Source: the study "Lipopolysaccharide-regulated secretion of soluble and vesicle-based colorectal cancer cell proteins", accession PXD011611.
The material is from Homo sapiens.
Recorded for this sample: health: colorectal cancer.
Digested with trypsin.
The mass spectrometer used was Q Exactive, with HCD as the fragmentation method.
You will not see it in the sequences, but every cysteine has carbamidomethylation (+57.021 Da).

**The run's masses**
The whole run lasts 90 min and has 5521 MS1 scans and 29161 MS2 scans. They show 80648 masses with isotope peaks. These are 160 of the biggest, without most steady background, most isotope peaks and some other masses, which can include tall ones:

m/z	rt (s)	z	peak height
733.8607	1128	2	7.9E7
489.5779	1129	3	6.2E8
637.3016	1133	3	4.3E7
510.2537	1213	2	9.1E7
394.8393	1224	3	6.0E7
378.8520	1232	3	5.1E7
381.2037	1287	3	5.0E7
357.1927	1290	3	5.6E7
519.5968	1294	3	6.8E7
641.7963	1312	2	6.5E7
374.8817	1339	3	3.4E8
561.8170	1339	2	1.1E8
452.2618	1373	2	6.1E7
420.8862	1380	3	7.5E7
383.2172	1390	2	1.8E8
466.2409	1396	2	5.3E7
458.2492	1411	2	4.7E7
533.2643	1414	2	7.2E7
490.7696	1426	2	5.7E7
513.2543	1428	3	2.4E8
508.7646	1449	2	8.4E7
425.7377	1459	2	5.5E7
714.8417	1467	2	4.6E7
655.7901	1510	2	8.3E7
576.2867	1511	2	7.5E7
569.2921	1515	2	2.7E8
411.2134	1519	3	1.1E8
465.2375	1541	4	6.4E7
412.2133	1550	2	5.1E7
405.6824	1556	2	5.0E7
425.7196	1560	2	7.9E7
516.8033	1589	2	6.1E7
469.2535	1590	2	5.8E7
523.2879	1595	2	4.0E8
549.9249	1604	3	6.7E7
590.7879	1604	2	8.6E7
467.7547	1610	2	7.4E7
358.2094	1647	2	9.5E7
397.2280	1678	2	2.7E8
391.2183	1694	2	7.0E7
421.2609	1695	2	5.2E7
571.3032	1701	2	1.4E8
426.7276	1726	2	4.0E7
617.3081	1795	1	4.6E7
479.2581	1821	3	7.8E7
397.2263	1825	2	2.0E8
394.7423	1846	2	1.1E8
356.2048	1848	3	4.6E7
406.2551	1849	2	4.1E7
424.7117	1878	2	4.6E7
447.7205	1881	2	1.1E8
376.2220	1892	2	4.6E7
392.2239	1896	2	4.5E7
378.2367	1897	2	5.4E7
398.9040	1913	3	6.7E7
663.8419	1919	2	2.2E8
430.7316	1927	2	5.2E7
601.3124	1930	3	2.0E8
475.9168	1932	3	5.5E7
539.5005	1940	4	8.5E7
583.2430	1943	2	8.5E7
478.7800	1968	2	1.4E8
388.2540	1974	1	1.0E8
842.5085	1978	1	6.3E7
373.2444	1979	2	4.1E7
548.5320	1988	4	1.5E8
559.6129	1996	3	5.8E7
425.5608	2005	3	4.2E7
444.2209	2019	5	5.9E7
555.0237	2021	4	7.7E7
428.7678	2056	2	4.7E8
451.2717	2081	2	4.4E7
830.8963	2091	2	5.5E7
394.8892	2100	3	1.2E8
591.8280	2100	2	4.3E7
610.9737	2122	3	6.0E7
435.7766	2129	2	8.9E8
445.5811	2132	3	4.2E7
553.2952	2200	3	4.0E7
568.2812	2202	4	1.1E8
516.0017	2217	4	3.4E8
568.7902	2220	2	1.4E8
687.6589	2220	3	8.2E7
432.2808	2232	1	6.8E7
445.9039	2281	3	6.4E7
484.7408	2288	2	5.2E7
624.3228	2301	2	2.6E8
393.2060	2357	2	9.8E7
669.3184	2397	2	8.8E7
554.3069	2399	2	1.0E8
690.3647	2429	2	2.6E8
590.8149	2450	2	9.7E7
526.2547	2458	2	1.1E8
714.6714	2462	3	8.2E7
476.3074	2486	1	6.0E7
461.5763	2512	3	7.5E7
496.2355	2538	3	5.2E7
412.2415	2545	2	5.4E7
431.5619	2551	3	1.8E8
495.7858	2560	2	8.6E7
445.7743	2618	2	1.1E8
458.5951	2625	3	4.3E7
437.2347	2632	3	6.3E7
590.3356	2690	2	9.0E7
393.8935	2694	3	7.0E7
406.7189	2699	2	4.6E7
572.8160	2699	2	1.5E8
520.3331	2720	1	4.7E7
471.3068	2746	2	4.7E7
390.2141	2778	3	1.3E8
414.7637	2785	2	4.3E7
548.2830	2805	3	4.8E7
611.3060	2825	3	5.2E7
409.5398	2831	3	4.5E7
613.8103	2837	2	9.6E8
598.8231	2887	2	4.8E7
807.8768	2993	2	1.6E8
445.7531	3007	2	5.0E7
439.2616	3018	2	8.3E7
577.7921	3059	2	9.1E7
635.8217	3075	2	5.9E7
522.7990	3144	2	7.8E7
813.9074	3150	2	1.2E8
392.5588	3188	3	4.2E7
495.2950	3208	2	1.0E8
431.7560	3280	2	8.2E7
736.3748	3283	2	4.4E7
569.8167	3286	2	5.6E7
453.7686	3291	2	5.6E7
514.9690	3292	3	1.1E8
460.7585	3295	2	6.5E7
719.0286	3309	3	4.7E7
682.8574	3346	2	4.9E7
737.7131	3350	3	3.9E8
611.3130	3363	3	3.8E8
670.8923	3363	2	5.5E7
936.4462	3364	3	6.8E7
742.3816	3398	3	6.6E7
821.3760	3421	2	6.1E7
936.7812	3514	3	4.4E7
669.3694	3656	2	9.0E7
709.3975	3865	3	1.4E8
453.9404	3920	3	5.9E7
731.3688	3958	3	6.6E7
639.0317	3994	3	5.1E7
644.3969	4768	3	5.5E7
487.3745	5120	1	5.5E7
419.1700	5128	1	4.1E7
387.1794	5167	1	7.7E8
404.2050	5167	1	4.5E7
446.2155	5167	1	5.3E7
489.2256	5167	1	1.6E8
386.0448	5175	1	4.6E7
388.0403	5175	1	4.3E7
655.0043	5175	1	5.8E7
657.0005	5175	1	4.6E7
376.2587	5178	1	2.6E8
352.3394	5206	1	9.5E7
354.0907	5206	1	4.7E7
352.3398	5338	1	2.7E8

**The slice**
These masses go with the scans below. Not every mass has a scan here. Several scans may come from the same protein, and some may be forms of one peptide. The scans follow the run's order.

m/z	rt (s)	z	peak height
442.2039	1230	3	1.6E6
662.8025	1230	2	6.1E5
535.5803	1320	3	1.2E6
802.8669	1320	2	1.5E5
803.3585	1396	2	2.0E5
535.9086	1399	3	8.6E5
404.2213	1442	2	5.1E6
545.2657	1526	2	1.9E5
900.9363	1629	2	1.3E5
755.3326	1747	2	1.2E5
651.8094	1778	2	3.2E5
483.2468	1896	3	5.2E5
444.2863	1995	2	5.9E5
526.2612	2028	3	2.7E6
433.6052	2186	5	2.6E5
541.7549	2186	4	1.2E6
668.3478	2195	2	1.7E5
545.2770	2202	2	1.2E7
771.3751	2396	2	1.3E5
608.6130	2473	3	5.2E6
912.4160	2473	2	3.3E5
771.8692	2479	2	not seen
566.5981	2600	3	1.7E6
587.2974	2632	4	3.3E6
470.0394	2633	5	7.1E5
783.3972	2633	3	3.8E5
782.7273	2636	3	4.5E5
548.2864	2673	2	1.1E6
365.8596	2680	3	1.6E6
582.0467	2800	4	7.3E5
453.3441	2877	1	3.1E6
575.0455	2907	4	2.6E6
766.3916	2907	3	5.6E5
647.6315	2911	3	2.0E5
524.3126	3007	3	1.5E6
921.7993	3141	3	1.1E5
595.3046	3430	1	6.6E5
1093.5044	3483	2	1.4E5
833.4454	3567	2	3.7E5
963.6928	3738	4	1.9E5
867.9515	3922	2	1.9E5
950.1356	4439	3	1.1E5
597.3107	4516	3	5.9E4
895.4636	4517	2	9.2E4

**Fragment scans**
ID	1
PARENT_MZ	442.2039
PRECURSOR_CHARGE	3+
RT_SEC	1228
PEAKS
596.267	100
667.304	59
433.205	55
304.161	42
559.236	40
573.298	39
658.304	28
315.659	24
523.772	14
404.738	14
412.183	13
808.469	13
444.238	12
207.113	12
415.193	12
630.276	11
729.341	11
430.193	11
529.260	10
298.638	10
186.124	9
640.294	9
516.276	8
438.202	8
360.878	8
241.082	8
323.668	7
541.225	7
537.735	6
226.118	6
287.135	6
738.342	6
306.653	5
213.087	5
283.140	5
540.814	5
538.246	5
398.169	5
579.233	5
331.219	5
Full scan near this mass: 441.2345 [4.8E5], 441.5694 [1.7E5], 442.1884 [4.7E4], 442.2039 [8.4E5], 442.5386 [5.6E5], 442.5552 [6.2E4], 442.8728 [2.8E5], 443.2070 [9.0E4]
Top hit: GDKEEVAYEER
Match probability: 99%
Alternative assignments: none
Source protein: Heme-binding protein 1 (HEBP1, Q9NRV9)
Peak identities:
b3-18: 283.140
y2-17: 287.135
y4^2: 298.638
y2: 304.161
b4-18: 412.183
y3-18: 415.193
b4: 430.193
y3: 433.205
b5-18: 541.225
b5: 559.236
y4: 596.267
b6-18: 640.294
b6: 658.304
y5: 667.304
b7: 729.341

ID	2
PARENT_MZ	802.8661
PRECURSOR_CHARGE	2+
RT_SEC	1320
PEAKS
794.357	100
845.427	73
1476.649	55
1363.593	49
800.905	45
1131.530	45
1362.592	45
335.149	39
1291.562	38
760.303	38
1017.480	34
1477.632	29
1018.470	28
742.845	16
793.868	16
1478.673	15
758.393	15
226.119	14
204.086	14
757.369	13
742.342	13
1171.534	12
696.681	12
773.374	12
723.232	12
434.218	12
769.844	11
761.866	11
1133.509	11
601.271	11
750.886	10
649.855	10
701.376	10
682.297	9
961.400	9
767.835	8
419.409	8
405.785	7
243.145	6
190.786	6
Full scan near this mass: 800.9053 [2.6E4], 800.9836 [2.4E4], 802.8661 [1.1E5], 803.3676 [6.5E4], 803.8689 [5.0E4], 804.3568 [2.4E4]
Top hit: KNACNGDSGGPLVCR
Match probability: 99%
Alternative assignments: none
Source protein: Kallikrein-7 (KLK7, P49862)
Peak identities:
b2-17: 226.119
b2: 243.145
y2: 335.149
y3: 434.218
y6: 701.376
y7: 758.393
b7: 760.303
precursor-18^2: 793.868
precursor-17^2: 794.357
y8: 845.427
y10: 1017.480
y11: 1131.530
b12: 1171.534
y12: 1291.562
y13: 1362.592
y13 M+1: 1363.593
y14: 1476.649

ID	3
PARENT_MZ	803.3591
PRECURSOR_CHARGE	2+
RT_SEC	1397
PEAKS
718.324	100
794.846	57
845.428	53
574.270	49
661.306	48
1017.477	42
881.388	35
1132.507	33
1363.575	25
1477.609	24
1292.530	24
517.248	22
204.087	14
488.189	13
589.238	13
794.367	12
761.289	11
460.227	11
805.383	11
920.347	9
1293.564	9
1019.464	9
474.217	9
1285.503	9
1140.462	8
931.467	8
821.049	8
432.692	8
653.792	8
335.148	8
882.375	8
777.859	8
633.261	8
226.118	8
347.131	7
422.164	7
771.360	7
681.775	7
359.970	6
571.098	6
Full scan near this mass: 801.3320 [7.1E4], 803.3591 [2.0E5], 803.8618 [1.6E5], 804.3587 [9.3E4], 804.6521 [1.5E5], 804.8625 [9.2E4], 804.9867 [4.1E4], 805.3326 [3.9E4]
Relative to scan 2, the neutral mass is about 0.99 Da heavier. Recurring here: scan 2's y2, y8 and y10. Shifted by that mass: that scan's b7 to 761.289, y11 to 1132.507, y12 to 1292.530, y13 to 1363.575, y14 to 1477.609.
Top hit: KNACN[Deamidated]GDSGGPLVCR
Match probability: 99%
Alternative assignments: none
Source protein: Kallikrein-7 (KLK7, P49862)
Peak identities:
b2-17: 226.118
y2: 335.148
b4: 474.217
b5: 589.238
b7: 761.289
precursor-18^2: 794.367
precursor-17^2: 794.846
y8: 845.428
y10: 1017.477
y11: 1132.507
y12: 1292.530
y13: 1363.575
y14: 1477.609

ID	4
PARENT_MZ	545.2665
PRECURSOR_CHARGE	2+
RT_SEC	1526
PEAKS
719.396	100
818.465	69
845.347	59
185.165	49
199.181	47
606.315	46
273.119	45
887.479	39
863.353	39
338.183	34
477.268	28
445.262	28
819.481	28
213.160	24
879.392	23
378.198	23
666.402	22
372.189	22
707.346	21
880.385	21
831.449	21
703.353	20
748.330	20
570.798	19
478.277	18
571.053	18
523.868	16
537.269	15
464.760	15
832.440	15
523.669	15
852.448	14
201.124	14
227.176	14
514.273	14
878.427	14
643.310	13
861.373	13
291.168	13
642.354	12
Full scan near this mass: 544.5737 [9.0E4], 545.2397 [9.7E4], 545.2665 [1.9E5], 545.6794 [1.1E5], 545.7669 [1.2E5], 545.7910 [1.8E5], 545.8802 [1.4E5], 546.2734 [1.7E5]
Top hit: LIS[Formyl]PQDCTK
Match probability: 40%
Alternative assignments: none
Source protein: Kallikrein-7 (KLK7, P49862), if the peptide is right
Peak identities:
a2: 199.181
b2: 227.176
y6: 748.330
y7-18: 845.347
y7: 863.353

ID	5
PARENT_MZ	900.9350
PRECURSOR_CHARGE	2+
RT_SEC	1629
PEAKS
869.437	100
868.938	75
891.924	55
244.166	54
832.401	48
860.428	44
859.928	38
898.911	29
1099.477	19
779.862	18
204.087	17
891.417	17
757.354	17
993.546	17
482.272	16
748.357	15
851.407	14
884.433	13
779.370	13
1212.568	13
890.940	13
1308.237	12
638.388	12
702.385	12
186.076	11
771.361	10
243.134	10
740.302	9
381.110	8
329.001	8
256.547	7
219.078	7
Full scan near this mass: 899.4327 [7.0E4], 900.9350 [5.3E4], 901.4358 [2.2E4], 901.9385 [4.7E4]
Top hit: LEAM[Oxidation]KLNECVDHTPK
Match probability: 90%
Alternative assignments: none
Source protein: Glutathione S-transferase omega-1 (GSTO1, P78417)
Peak identities:
b2: 243.134
y2: 244.166
y4: 482.272
b6-64: 638.388
b6: 702.385
y13-17^2: 771.361
y13^2: 779.862
precursor-64^2: 868.938
precursor-64^2 M+1: 869.437
precursor-18^2: 891.924
y9: 1099.477
y10: 1212.568

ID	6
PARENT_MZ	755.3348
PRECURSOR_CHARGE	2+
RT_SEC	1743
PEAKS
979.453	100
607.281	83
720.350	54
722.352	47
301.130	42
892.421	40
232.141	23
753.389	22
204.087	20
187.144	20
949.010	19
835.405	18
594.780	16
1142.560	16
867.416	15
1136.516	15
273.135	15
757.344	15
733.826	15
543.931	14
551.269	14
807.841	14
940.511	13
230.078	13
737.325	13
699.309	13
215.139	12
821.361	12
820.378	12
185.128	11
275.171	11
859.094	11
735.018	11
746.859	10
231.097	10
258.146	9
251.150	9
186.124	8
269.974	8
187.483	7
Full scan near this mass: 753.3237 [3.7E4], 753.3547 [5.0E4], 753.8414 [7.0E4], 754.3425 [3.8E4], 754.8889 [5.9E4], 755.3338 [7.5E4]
Top hit: DNGSRSGDLPYDGR via the M+1 peak
Match probability: 35%
Alternative assignments: DN[Deamidated]GSRSGDLPYDGR, 20%
Source protein: Lipolysis-stimulated lipoprotein receptor (LSR, Q86X29), if the peptide is right
Peak identities (best match):
b2: 230.078
y2: 232.141
y5: 607.281
y7: 835.405
y8: 892.421
y9: 979.453

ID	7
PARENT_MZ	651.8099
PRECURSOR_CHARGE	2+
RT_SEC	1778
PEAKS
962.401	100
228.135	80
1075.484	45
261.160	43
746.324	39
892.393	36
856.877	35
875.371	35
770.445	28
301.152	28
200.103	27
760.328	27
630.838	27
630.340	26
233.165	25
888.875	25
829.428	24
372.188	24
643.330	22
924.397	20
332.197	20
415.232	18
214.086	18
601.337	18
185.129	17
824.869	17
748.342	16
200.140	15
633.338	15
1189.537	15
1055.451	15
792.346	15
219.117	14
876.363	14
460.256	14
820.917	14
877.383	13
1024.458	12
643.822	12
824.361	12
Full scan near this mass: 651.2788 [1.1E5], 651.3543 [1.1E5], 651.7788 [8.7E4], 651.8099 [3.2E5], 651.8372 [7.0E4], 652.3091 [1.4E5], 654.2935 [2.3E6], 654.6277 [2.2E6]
Top hit: INISEGNCPE[Methyl]R
Match probability: 85%
Alternative assignments: none
Source protein: Poly(rC)-binding protein 1 (PCBP1, Q15365) (or a close relative)
Peak identities:
a2: 200.140
b2: 228.135
y2-17: 301.152
y3: 415.232
y6: 746.324
y7: 875.371
y8: 962.401
y9: 1075.484
y10: 1189.537

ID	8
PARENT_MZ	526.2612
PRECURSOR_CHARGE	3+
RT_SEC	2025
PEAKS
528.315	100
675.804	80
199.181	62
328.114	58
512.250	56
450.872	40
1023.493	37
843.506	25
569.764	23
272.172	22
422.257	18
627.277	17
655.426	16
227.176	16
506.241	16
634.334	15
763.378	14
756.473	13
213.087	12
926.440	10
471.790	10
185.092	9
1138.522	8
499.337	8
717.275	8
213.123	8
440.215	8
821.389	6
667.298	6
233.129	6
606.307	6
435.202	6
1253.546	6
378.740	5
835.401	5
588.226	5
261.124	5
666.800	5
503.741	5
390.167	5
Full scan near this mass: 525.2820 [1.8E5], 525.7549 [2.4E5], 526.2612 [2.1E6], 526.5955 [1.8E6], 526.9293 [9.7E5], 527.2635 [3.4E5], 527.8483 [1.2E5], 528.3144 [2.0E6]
Top hit: LLPDDPYEKACQK
Match probability: 99%
Alternative assignments: none
Source protein: Glutathione S-transferase omega-1 (GSTO1, P78417)
Peak identities:
int(PD-28): 185.092
a2: 199.181
int(PD): 213.087
b2: 227.176
int(PY-28): 233.129
int(PY): 261.124
int(PDD): 328.114
int(PYE): 390.167
y3: 435.202
y11^3: 450.872
y8-17^2: 503.741
y4: 506.241
y8^2: 512.250
y9^2: 569.764
y10^2: 627.277
y5: 634.334
y11-18^2: 666.800
y11-18^2 M+1: 667.298
y11^2: 675.804
int(PDDPYE): 717.275
y6: 763.378
y7: 926.440
y8: 1023.493
y9: 1138.522
y10: 1253.546

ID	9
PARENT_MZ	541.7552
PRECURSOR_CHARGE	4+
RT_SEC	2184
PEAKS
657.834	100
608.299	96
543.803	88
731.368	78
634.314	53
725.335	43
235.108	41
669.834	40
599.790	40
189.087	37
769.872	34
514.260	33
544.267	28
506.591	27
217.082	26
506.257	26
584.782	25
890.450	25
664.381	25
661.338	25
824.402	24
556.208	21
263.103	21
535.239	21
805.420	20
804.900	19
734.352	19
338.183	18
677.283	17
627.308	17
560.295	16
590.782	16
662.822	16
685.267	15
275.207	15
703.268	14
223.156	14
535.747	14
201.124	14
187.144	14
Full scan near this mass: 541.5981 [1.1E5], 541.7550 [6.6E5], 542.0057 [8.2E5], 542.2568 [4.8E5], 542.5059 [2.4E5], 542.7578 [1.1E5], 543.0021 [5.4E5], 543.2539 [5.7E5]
Top hit: M[Oxidation]SSYAFFVQTCREEHKK
Match probability: 90%
Alternative assignments: none
Source protein: High mobility group protein B1 (HMGB1, P09429) (or a close relative)
Peak identities:
y2: 275.207
y8^2: 544.267
b5: 556.208
y9-17^2: 599.790
y9^2: 608.299
y10^2: 657.834
b6-18: 685.267
b6: 703.268
y11^2: 731.368
y12^2: 804.900

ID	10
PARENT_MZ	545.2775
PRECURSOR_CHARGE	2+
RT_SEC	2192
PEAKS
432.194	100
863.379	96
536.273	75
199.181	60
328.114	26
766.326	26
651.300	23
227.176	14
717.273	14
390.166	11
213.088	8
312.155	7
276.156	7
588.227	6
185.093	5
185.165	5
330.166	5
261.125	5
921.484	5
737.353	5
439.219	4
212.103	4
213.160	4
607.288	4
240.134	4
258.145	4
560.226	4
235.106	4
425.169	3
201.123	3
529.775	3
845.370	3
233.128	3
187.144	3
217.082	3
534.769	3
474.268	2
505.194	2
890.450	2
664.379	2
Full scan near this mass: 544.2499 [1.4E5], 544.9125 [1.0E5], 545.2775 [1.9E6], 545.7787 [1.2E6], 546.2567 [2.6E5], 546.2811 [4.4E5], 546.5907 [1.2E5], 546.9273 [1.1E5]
Relative to scan 8, the neutral mass is about 487.22 Da lighter. Recurring here: that scan's b2. Shifted by that mass: that scan's y6 to 276.156 (y2 here), y7 to 439.219 (y3 here), y8 to 536.273 (y4 here), y9 to 651.300 (y5 here), y10 to 766.326 (y6 here).
Top hit: LLPDDPYEK
Match probability: 99%
Alternative assignments: none
Source protein: Glutathione S-transferase omega-1 (GSTO1, P78417)
Peak identities:
int(PD-28): 185.093
a2: 199.181
int(PD): 213.088
b2: 227.176
int(PY-28): 233.128
y2-18: 258.145
int(PY): 261.125
y2: 276.156
int(PDD): 328.114
int(PYE): 390.166
int(PDDP): 425.169
y7^2: 432.194
y3: 439.219
int(DPYE): 505.194
y4: 536.273
int(PDDPY): 588.227
y5: 651.300
int(PDDPYE): 717.273
y6: 766.326
y7-18: 845.370
y7: 863.379

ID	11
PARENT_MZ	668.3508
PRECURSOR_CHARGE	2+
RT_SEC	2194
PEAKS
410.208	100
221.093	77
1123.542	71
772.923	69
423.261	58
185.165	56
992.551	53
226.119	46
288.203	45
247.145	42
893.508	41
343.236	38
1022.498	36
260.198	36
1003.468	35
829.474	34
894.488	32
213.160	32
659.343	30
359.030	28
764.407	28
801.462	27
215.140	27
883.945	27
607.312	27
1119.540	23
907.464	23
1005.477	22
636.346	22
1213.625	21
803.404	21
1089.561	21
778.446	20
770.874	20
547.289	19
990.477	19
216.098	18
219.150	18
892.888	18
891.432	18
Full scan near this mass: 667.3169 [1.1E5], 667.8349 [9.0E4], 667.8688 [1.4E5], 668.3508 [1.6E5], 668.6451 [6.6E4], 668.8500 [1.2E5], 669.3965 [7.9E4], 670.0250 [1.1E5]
Top hit: VLTDE[Methyl]QYQAVR
Match probability: 90%
Alternative assignments: none
Source protein: Apoptosis-associated speck-like protein containing a CARD (PYCARD, Q9ULZ3)
Peak identities:
a2: 185.165
b2: 213.160
y5: 636.346
precursor-18^2: 659.343
y6: 764.407
y7: 907.464
y8-17: 1005.477
y8: 1022.498
y9: 1123.542

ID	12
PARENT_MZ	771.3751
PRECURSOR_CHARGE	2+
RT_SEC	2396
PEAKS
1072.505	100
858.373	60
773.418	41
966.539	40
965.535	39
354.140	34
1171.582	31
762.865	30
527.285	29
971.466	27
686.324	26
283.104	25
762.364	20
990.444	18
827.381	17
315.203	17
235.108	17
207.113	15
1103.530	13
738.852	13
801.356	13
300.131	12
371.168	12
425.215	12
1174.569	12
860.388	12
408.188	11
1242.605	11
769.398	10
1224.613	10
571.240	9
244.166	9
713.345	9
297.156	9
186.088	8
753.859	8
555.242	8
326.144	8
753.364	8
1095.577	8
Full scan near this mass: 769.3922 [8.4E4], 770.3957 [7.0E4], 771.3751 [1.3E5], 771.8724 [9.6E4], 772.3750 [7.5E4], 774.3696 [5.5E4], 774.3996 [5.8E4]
Top hit: QGNAVTLGDYYQGR
Match probability: 99%
Alternative assignments: none
Source protein: Lipolysis-stimulated lipoprotein receptor (LSR, Q86X29)
Peak identities:
b2: 186.088
b3-17: 283.104
b3: 300.131
b4-17: 354.140
b4: 371.168
y5: 686.324
precursor-18^2: 762.364
precursor-17^2: 762.865
y6: 801.356
y7: 858.373
y8: 971.466
y9: 1072.505
y10: 1171.582
y11-18: 1224.613
y11: 1242.605

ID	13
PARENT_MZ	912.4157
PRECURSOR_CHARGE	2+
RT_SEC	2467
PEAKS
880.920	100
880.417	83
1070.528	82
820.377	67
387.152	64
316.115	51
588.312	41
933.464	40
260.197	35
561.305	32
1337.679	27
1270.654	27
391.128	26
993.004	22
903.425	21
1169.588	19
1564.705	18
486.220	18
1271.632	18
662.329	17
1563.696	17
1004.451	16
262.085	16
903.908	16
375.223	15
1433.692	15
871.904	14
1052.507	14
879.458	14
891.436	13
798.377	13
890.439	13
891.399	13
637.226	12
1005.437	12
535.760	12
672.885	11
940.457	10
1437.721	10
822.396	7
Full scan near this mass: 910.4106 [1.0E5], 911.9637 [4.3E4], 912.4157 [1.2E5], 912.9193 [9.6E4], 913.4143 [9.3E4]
Top hit: M[Oxidation]NEYTVHLGSDTLGDR
Match probability: 99%
Alternative assignments: none
Source protein: Kallikrein-7 (KLK7, P49862)
Peak identities:
b2: 262.085
b3: 391.128
y10^2: 535.760
y5: 561.305
b5-18: 637.226
y8: 820.377
precursor-64^2: 880.417
precursor-64^2 M+1: 880.920
precursor-18^2: 903.425
precursor-17^2: 903.908
y9: 933.464
b8-64: 940.457
b8: 1004.451
y10-18: 1052.507
y10: 1070.528
y11: 1169.588
y12: 1270.654
y13: 1433.692

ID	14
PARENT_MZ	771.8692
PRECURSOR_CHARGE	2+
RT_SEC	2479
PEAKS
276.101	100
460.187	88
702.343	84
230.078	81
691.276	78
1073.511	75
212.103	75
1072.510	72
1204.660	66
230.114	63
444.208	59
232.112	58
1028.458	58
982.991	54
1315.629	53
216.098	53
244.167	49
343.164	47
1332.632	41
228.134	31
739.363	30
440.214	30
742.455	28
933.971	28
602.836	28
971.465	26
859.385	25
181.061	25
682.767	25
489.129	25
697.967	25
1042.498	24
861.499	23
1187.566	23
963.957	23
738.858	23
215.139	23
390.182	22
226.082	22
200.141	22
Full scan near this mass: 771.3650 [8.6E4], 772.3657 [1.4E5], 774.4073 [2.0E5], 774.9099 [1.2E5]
Top hit: QGNAVTLGDYYQGR via the M+1 peak
Match probability: 40%
Alternative assignments: QGN[Deamidated]AVTLGDYYQGR, 5%
Source protein: Lipolysis-stimulated lipoprotein receptor (LSR, Q86X29), if the peptide is right
Peak identities (best match):
y8: 971.465
y9: 1072.510
y9 M+1: 1073.511

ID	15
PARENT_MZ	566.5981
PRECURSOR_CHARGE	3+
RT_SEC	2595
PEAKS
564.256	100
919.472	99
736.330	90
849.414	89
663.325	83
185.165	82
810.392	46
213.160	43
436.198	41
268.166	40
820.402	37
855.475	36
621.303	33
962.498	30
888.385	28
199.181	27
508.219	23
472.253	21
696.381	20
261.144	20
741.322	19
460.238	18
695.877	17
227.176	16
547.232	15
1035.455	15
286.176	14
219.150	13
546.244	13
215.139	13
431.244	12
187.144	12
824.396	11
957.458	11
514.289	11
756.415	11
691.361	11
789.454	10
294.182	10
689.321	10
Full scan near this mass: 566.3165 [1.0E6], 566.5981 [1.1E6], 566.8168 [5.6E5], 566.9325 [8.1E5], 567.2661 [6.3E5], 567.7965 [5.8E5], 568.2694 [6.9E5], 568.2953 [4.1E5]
Top hit: GKM[Oxidation]SSYAFFVQTCR
Match probability: 90%
Alternative assignments: none
Source protein: High mobility group protein B1 (HMGB1, P09429) (or a close relative)
Peak identities:
y3: 436.198
y4-18: 546.244
y4-17: 547.232
y4: 564.256
y5: 663.325
b7: 741.322
y6: 810.392
b8-64: 824.396
b8: 888.385
y7: 957.458
b9: 1035.455

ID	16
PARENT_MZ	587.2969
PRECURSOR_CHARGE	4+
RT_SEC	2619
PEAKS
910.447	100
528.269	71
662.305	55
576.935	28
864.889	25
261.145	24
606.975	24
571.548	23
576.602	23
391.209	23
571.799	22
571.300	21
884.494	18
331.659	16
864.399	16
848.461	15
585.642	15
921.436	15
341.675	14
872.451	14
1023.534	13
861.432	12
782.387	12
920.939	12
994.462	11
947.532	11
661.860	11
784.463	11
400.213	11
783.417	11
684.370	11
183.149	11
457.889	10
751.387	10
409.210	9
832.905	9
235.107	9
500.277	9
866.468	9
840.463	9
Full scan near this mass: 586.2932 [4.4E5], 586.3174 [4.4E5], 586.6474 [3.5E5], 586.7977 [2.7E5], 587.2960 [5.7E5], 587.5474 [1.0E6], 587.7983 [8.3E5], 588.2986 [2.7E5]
Top hit: SFRHPGYSTQTHVNDLM[Oxidation]LVK
Match probability: 99%
Alternative assignments: none
Source protein: Kallikrein-7 (KLK7, P49862)
Peak identities:
b2: 235.107
b6^2: 341.675
b3: 391.209
a4: 500.277
b4: 528.269
precursor-64^4: 571.300
precursor-64^4 M+1: 571.548
precursor-64^4 M+2: 571.799
b15^3: 576.602
b15^3 M+1: 576.935
y16^3: 606.975
y13^2: 751.387
y7-64: 784.463
y7: 848.461
y15^2: 861.432
b15^2: 864.399
b16^2: 920.939
b16^2 M+1: 921.436
y8: 947.532
b17^2: 994.462

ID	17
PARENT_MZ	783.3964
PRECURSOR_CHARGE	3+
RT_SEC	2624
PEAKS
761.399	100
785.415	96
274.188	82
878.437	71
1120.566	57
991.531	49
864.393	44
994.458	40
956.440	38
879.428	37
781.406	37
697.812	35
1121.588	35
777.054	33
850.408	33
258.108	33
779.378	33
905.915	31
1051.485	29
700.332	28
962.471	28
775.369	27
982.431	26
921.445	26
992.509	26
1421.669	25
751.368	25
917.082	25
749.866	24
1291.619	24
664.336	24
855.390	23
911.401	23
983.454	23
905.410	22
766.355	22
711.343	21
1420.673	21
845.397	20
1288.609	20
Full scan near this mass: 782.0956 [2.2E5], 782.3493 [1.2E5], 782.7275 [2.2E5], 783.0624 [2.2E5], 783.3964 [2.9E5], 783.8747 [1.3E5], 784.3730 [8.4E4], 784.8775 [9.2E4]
Top hit: SFRHPGYSTQTHVNDLM[Oxidation]LVK via the M+2 peak
Match probability: 50%
Alternative assignments: none
Source protein: Kallikrein-7 (KLK7, P49862), if the peptide is right
Peak identities:
b6-18: 664.336
b12^2: 700.332
b13^2: 749.866
precursor-64^3: 761.399
precursor-17^3: 777.054
b7: 845.397
b15-18^2: 855.390
b15^2: 864.393
b17^2: 994.458

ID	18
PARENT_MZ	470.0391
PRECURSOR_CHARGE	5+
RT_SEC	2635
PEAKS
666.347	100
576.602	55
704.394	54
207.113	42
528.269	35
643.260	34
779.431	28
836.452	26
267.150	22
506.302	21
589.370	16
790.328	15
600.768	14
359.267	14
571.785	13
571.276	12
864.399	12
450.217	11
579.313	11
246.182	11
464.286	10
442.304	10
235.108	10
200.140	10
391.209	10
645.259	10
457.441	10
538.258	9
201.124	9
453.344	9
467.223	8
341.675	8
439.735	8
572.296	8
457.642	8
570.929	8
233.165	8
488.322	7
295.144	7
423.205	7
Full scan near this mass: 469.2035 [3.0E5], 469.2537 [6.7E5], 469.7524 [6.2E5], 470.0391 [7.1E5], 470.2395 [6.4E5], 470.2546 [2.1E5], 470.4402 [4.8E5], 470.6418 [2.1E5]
The same neutral mass as scan 16, in a different charge state and at about the same time. Recurring here: scan 16's b2, b3, b4, b6^2, b15^2 and b15^3.
Top hit: SFRHPGYSTQTHVNDLM[Oxidation]LVK
Match probability: 99%
Alternative assignments: none
Source protein: Kallikrein-7 (KLK7, P49862)
Peak identities:
a2: 207.113
b2: 235.108
y2: 246.182
b6^2: 341.675
y3: 359.267
b3: 391.209
b7^2: 423.205
y4-64: 442.304
b12^3: 467.223
y4: 506.302
b4: 528.269
b14^3: 538.258
b15^3: 576.602
b15^2: 864.399
Probably mixed in: TGISDVFAK (2+), giving y4 464.286, y5 579.313, y6 666.347, y7 779.431, y8 836.452

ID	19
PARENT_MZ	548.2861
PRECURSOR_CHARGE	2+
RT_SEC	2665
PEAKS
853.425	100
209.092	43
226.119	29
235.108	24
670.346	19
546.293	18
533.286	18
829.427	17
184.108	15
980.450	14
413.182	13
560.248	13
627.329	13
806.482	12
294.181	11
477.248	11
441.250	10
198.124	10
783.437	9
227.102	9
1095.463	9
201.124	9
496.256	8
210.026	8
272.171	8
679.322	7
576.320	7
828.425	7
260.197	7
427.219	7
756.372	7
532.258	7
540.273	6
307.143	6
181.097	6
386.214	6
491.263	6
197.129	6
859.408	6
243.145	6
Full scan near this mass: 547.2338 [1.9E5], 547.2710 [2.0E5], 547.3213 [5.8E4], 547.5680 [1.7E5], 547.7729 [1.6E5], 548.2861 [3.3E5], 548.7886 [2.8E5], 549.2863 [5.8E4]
Top hit: NKPEWFFK
Match probability: 99%
Alternative assignments: none
Source protein: Glutathione S-transferase omega-1 (GSTO1, P78417)
Peak identities:
b2-17: 226.119
b2: 243.145
y2: 294.181
int(PEW): 413.182
y6^2: 427.219
y3: 441.250
y7^2: 491.263
int(PEWF): 560.248
y4: 627.329
y5: 756.372
y6: 853.425

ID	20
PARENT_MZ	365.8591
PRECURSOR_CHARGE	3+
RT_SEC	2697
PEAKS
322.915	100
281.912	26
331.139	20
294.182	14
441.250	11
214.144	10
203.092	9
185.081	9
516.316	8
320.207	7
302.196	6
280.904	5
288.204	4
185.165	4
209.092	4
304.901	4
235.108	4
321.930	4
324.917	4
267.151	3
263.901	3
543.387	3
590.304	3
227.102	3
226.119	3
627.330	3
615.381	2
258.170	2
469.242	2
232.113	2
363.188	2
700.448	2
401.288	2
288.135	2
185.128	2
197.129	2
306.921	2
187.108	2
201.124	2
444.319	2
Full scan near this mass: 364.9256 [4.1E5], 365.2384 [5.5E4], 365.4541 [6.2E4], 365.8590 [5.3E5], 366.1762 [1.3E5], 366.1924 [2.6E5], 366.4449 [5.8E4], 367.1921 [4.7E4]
Same neutral mass as scan 19, at another charge. Shared peaks include scan 19's y2, y3 and y4.
Top hit: NKPEWFFK
Match probability: 90%
Alternative assignments: none
Source protein: Glutathione S-transferase omega-1 (GSTO1, P78417)
Peak identities:
b2-17: 226.119
y2: 294.182
y3: 441.250
b4: 469.242
y4: 627.330

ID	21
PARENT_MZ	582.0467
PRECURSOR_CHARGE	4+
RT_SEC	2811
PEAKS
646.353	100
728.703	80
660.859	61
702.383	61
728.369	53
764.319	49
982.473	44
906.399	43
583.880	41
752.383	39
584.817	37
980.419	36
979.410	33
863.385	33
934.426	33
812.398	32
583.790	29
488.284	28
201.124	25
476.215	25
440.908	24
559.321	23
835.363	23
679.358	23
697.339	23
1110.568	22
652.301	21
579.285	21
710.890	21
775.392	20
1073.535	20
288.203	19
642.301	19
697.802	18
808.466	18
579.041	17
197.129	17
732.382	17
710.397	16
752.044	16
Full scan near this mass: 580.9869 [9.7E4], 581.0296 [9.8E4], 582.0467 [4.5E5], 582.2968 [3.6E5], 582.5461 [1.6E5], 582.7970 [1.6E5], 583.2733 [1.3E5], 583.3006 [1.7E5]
Top hit: AAFERESDVPLKTEEFEVTK
Match probability: 90%
Alternative assignments: none
Source protein: Myeloid-derived growth factor (MYDGF, Q969H8)
Peak identities:
y11^3: 440.908
y11^2: 660.859
y17^3: 679.358
y12^2: 710.397
y18^3: 728.369
y18^3 M+1: 728.703
y19^3: 752.044
y6: 752.383
b8: 906.399
y8: 982.473
y9: 1110.568

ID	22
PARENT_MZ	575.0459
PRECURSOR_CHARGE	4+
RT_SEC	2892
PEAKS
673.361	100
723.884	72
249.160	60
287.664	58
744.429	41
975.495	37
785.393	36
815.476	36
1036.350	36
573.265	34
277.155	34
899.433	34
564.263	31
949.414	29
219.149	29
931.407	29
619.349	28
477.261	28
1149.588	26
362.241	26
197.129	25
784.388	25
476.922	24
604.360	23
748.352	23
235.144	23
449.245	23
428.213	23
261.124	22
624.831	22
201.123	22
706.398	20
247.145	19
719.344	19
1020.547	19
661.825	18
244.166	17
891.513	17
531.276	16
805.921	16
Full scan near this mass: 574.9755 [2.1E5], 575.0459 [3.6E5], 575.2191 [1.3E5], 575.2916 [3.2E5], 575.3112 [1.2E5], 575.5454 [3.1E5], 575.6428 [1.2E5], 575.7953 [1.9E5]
Top hit: VYKDLLENSM[Oxidation]LCAGIPDSKK
Match probability: 90%
Alternative assignments: none
Source protein: Kallikrein-7 (KLK7, P49862)
Peak identities:
a2: 235.144
y5^2: 287.664
y3: 362.241
int(PDSK): 428.213
y4: 477.261
b5: 619.349
b11^2: 661.825
y7: 744.429
y8: 815.476
y9: 975.495

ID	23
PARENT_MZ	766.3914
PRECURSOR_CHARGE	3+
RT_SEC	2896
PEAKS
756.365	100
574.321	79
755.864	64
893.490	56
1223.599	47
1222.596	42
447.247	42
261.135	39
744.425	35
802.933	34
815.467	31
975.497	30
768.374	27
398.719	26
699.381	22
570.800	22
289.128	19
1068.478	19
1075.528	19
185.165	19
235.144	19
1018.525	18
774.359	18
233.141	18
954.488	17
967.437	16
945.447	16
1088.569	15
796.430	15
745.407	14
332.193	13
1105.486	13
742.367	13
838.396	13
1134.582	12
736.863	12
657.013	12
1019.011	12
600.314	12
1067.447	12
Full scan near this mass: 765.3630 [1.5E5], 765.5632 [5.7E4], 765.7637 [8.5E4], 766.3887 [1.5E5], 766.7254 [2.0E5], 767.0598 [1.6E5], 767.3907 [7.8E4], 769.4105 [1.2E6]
Top hit: VYKDLLENSM[Oxidation]LCAGIPDSKK
Match probability: 90%
Alternative assignments: none
Source protein: Kallikrein-7 (KLK7, P49862)
Peak identities:
a2: 235.144
y5: 574.321
y7: 744.425
b13-18^2: 768.374
y14-18^2: 774.359
y8: 815.467
y17-17^2: 945.447
b8: 975.497
y10: 1088.569

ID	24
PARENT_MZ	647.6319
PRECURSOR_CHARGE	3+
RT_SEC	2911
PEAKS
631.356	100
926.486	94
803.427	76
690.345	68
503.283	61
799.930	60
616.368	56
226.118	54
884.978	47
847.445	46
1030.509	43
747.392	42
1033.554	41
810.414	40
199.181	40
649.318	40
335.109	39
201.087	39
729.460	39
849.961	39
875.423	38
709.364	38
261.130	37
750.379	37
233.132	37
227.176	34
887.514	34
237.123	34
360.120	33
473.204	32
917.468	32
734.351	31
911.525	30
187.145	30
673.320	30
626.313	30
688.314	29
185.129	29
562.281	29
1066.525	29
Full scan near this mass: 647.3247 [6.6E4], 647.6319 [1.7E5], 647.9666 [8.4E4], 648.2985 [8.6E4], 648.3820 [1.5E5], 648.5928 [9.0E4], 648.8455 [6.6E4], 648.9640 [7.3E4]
Top hit: M[Oxidation]LGETCADCGTILLQDK
Match probability: 90%
Alternative assignments: none
Source protein: Protein ZNRD2 (ZNRD2, O60232)
Peak identities:
a2: 233.132
b2: 261.130
y4: 503.283
y5: 616.368
y12-18^2: 688.314
y6: 729.460
y8: 887.514
y9-17: 1030.509

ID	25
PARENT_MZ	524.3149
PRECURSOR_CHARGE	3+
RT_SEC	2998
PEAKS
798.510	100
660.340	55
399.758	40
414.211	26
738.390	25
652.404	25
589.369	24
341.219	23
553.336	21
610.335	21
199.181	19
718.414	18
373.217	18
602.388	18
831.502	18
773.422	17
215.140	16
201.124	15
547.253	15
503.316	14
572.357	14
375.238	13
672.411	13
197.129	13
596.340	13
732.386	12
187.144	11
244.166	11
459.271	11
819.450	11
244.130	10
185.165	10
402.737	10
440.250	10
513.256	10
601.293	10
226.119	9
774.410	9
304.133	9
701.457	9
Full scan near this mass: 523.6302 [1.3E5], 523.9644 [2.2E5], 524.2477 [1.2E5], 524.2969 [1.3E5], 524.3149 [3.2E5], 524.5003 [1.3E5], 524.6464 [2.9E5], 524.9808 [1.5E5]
Top hit: M[Oxidation]GVDKIIPVDKLVK
Match probability: 90%
Alternative assignments: none
Source protein: Microtubule-associated protein RP/EB family member 1 (MAPRE1, Q15691)
Peak identities:
b3: 304.133
y7^2: 399.758
int(PVDK): 440.250
b5: 547.253
int(PVDKL): 553.336
b6-64: 596.340
y5: 602.388
int(PVDKLV): 652.404
b6: 660.340
y6: 701.457
b7: 773.422
y7: 798.510

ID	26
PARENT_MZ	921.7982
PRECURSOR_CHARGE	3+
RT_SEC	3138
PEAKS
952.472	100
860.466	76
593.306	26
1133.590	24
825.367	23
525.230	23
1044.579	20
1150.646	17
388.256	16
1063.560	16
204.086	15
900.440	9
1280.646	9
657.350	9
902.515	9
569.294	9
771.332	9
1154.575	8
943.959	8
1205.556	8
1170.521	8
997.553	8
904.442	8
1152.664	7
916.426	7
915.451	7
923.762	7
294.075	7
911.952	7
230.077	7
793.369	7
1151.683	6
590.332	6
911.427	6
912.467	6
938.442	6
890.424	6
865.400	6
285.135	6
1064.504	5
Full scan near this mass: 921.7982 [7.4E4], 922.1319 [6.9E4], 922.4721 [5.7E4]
Top hit: AAQGPPAPAVPPNTDVM[Oxidation]ACTQTALLQK
Match probability: 60%
Alternative assignments: none
Source protein: Protein ZNRD2 (ZNRD2, O60232), if the peptide is right
Peak identities:
y3: 388.256
int(PPNTD): 525.230
b7: 593.306
b10: 860.466
y17-17^2: 943.959
y17^2: 952.472
y10: 1133.590
y11: 1280.646

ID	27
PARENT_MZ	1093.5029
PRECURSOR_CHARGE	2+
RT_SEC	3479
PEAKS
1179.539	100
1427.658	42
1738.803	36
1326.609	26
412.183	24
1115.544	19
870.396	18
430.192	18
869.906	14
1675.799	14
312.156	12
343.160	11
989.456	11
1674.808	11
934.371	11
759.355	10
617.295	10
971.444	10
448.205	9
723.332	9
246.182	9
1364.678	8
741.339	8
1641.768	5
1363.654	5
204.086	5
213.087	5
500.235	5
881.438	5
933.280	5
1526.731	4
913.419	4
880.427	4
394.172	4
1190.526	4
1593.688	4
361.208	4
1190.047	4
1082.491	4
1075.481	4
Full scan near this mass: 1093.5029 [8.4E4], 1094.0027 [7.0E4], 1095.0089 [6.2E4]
Top hit: GTTTSPDVTFPSDLM[Oxidation]CVDVK
Match probability: 99%
Alternative assignments: none
Source protein: Kallikrein-7 (KLK7, P49862)
Peak identities:
int(PD): 213.087
y2: 246.182
int(PDV): 312.156
b4-18: 343.160
y3: 361.208
b5-18: 430.192
b5: 448.205
b8-18: 741.339
b8: 759.355
y15^2: 869.906
y7: 880.427
y7 M+1: 881.438
y16^2: 913.419
b10-18: 989.456
y9: 1082.491
y10-64: 1115.544
y10: 1179.539
y11: 1326.609
y12-64: 1363.654
y12: 1427.658
y13: 1526.731
y14: 1641.768
y15-64: 1674.808
y15-64 M+1: 1675.799
y15: 1738.803

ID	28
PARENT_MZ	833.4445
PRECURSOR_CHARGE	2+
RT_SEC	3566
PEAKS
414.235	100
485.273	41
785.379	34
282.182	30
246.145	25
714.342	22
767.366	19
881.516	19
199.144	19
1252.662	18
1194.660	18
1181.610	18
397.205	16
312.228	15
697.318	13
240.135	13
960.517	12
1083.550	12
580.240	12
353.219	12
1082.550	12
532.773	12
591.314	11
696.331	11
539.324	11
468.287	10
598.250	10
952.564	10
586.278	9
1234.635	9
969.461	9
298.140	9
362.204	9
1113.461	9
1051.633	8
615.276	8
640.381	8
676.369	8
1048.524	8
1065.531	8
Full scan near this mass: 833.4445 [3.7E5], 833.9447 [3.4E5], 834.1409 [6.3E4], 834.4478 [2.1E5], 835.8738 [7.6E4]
Top hit: QGQETAVAPSLVAPALN
Match probability: 99%
Alternative assignments: none
Source protein: Microtubule-associated protein RP/EB family member 1 (MAPRE1, Q15691)
Peak identities:
int(APA): 240.135
y2: 246.145
int(PAL): 282.182
int(APAL): 353.219
y4-17: 397.205
y4: 414.235
y5: 485.273
b6-17: 598.250
b6: 615.276
b7-18: 696.331
b7-17: 697.318
b7: 714.342
b8-18: 767.366
b8: 785.379
y9: 881.516
b10: 969.461
y11: 1051.633
b11-17: 1065.531
b11: 1082.550
b11 M+1: 1083.550
b12: 1181.610
b13-18: 1234.635
b13: 1252.662

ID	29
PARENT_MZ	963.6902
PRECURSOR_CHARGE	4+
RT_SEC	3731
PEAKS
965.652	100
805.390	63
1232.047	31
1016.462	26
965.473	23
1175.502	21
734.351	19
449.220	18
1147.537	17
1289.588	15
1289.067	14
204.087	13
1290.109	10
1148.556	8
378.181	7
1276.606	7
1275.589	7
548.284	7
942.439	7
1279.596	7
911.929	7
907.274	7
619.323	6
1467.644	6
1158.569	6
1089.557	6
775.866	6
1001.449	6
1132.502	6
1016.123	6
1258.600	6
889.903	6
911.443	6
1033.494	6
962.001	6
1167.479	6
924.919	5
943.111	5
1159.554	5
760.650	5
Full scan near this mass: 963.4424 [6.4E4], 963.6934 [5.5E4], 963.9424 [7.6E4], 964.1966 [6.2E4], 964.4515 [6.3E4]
Top hit: YWCNDGKTPGAVNACHLSCSALLQDNIADAVACAK via the M+1 peak
Match probability: 70%
Alternative assignments: YWCNDGKTPGAVNACHLSCSALLQ[Deamidated]DNIADAVACAK, 10%
Source protein: Lysozyme C (LYZ, P61626)
Peak identities (best match):
y3: 378.181
y4: 449.220
y5: 548.284
y6: 619.323
y7: 734.351
y8: 805.390
b27^3: 1016.123
b18^2: 1016.462
y11: 1147.537
b21^2: 1175.502
b22^2: 1232.047
y12: 1275.589
b23-18^2: 1279.596

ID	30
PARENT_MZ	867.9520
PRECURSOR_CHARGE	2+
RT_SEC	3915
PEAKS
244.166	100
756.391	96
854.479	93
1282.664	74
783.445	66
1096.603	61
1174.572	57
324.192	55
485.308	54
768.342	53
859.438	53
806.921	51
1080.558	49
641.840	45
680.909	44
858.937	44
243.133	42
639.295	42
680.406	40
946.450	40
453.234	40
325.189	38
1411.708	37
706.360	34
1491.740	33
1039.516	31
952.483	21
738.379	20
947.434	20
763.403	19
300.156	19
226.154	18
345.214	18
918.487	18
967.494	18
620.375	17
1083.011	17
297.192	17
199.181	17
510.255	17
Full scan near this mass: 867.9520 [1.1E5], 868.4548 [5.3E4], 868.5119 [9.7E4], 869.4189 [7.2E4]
Top hit: [Gln->pyro-Glu]-QVLEGEEIAYKFTPK
Match probability: 99%
Alternative assignments: none
Source protein: Lamin-B2 (LMNB2, Q03252)
Peak identities:
y2-18: 226.154
int(LE): 243.133
y2: 244.166
int(LEG): 300.156
b3: 324.192
y3: 345.214
b4: 453.234
b5: 510.255
y5: 620.375
b6: 639.295
y11^2: 641.840
y12^2: 706.360
b7: 768.342
y6: 783.445
y7: 854.479
precursor-18^2: 858.937
precursor-17^2: 859.438
y9: 1096.603
y11: 1282.664
y12: 1411.708
b13: 1491.740

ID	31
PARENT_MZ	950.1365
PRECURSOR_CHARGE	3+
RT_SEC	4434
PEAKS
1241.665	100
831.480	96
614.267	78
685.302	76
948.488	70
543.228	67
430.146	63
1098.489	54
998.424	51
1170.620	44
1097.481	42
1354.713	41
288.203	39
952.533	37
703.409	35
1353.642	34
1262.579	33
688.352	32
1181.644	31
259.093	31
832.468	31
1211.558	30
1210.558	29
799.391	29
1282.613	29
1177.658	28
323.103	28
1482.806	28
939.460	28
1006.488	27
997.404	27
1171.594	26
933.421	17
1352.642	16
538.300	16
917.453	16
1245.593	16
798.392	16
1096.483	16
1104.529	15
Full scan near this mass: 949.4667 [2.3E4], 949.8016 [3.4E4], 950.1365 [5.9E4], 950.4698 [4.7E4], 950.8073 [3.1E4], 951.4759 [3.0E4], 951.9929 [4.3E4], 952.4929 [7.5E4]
Top hit: unknown

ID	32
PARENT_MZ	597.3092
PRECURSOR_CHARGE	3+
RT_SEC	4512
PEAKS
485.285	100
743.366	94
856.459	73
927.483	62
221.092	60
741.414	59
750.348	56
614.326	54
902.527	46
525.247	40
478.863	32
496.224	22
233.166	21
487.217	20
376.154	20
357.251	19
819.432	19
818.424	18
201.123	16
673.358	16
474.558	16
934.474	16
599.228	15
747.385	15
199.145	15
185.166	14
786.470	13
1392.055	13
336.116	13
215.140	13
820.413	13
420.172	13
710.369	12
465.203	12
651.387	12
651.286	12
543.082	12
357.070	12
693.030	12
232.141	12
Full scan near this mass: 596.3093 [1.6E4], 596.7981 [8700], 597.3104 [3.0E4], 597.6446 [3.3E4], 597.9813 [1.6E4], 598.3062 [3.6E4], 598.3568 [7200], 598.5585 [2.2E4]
Top hit: DM[Oxidation]LFQVLALEEPNVR
Match probability: 99%
Alternative assignments: none
Source protein: Sepiapterin reductase (SPR, P35270)
Peak identities:
b3: 376.154
y4: 485.285
y5: 614.326
b5: 651.286
y6: 743.366
b6: 750.348
y7: 856.459
y8: 927.483
b8: 934.474

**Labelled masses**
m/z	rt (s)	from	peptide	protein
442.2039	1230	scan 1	GDKEEVAYEER	HEBP1
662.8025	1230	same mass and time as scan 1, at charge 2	GDKEEVAYEER	HEBP1
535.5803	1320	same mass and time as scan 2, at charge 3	KNACNGDSGGPLVCR	KLK7
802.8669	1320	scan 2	KNACNGDSGGPLVCR	KLK7
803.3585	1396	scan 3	KNACN[Deamidated]GDSGGPLVCR	KLK7
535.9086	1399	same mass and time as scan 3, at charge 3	KNACN[Deamidated]GDSGGPLVCR	KLK7
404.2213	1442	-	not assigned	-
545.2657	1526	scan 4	LIS[Formyl]PQDCTK (only a guess)	KLK7, if the peptide is right
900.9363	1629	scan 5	LEAM[Oxidation]KLNECVDHTPK	GSTO1
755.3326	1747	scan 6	DNGSRSGDLPYDGR via the M+1 peak (only a guess)	LSR, if the peptide is right
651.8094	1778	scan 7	INISEGNCPE[Methyl]R	PCBP1 (or a close relative)
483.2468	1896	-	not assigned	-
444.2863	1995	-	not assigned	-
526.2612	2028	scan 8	LLPDDPYEKACQK	GSTO1
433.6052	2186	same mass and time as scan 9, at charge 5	M[Oxidation]SSYAFFVQTCREEHKK	HMGB1 (or a close relative)
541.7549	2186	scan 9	M[Oxidation]SSYAFFVQTCREEHKK	HMGB1 (or a close relative)
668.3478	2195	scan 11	VLTDE[Methyl]QYQAVR	PYCARD
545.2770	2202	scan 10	LLPDDPYEK	GSTO1
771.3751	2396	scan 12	QGNAVTLGDYYQGR	LSR
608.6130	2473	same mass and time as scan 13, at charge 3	M[Oxidation]NEYTVHLGSDTLGDR	KLK7
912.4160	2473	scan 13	M[Oxidation]NEYTVHLGSDTLGDR	KLK7
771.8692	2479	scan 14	QGNAVTLGDYYQGR via the M+1 peak (only a guess)	LSR, if the peptide is right
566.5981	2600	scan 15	GKM[Oxidation]SSYAFFVQTCR	HMGB1 (or a close relative)
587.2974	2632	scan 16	SFRHPGYSTQTHVNDLM[Oxidation]LVK	KLK7
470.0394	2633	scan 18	SFRHPGYSTQTHVNDLM[Oxidation]LVK	KLK7
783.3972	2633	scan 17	SFRHPGYSTQTHVNDLM[Oxidation]LVK via the M+2 peak (uncertain)	KLK7, if the peptide is right
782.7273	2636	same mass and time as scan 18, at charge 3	SFRHPGYSTQTHVNDLM[Oxidation]LVK	KLK7
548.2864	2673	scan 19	NKPEWFFK	GSTO1
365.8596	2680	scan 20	NKPEWFFK	GSTO1
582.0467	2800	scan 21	AAFERESDVPLKTEEFEVTK	MYDGF
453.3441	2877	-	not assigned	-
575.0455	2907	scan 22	VYKDLLENSM[Oxidation]LCAGIPDSKK	KLK7
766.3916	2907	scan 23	VYKDLLENSM[Oxidation]LCAGIPDSKK	KLK7
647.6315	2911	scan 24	M[Oxidation]LGETCADCGTILLQDK	ZNRD2
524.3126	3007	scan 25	M[Oxidation]GVDKIIPVDKLVK	MAPRE1
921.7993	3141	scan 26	AAQGPPAPAVPPNTDVM[Oxidation]ACTQTALLQK (uncertain)	ZNRD2, if the peptide is right
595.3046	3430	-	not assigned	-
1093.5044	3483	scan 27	GTTTSPDVTFPSDLM[Oxidation]CVDVK	KLK7
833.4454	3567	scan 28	QGQETAVAPSLVAPALN	MAPRE1
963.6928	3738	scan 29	YWCNDGKTPGAVNACHLSCSALLQDNIADAVACAK via the M+1 peak (uncertain)	LYZ
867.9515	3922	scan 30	[Gln->pyro-Glu]-QVLEGEEIAYKFTPK	LMNB2
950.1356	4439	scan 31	not assigned	-
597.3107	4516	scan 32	DM[Oxidation]LFQVLALEEPNVR	SPR
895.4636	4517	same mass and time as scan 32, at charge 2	DM[Oxidation]LFQVLALEEPNVR	SPR

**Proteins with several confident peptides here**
- Scans 2, 3, 13, 16, 18, 22, 23 and 27: 5 peptides of Kallikrein-7 (KLK7, P49862). These scans cover residues 73-88, 98-117, 150-169 and 179-212 of its 253 residues. Scans 4 and 17 may belong here too.
- Scans 5, 8, 10, 19 and 20: 4 peptides of Glutathione S-transferase omega-1 (GSTO1, P78417). These scans cover residues 58-65, 102-114 and 184-198 of its 241 residues.
- Scans 9 and 15: 2 peptides of High mobility group protein B1 (HMGB1, P09429). These scans cover residues 11-29 of its 215 residues. Each could also come from a close relative.
- Scans 25 and 28: 2 peptides of Microtubule-associated protein RP/EB family member 1 (MAPRE1, Q15691). These scans cover residues 85-98 and 131-147 of its 268 residues.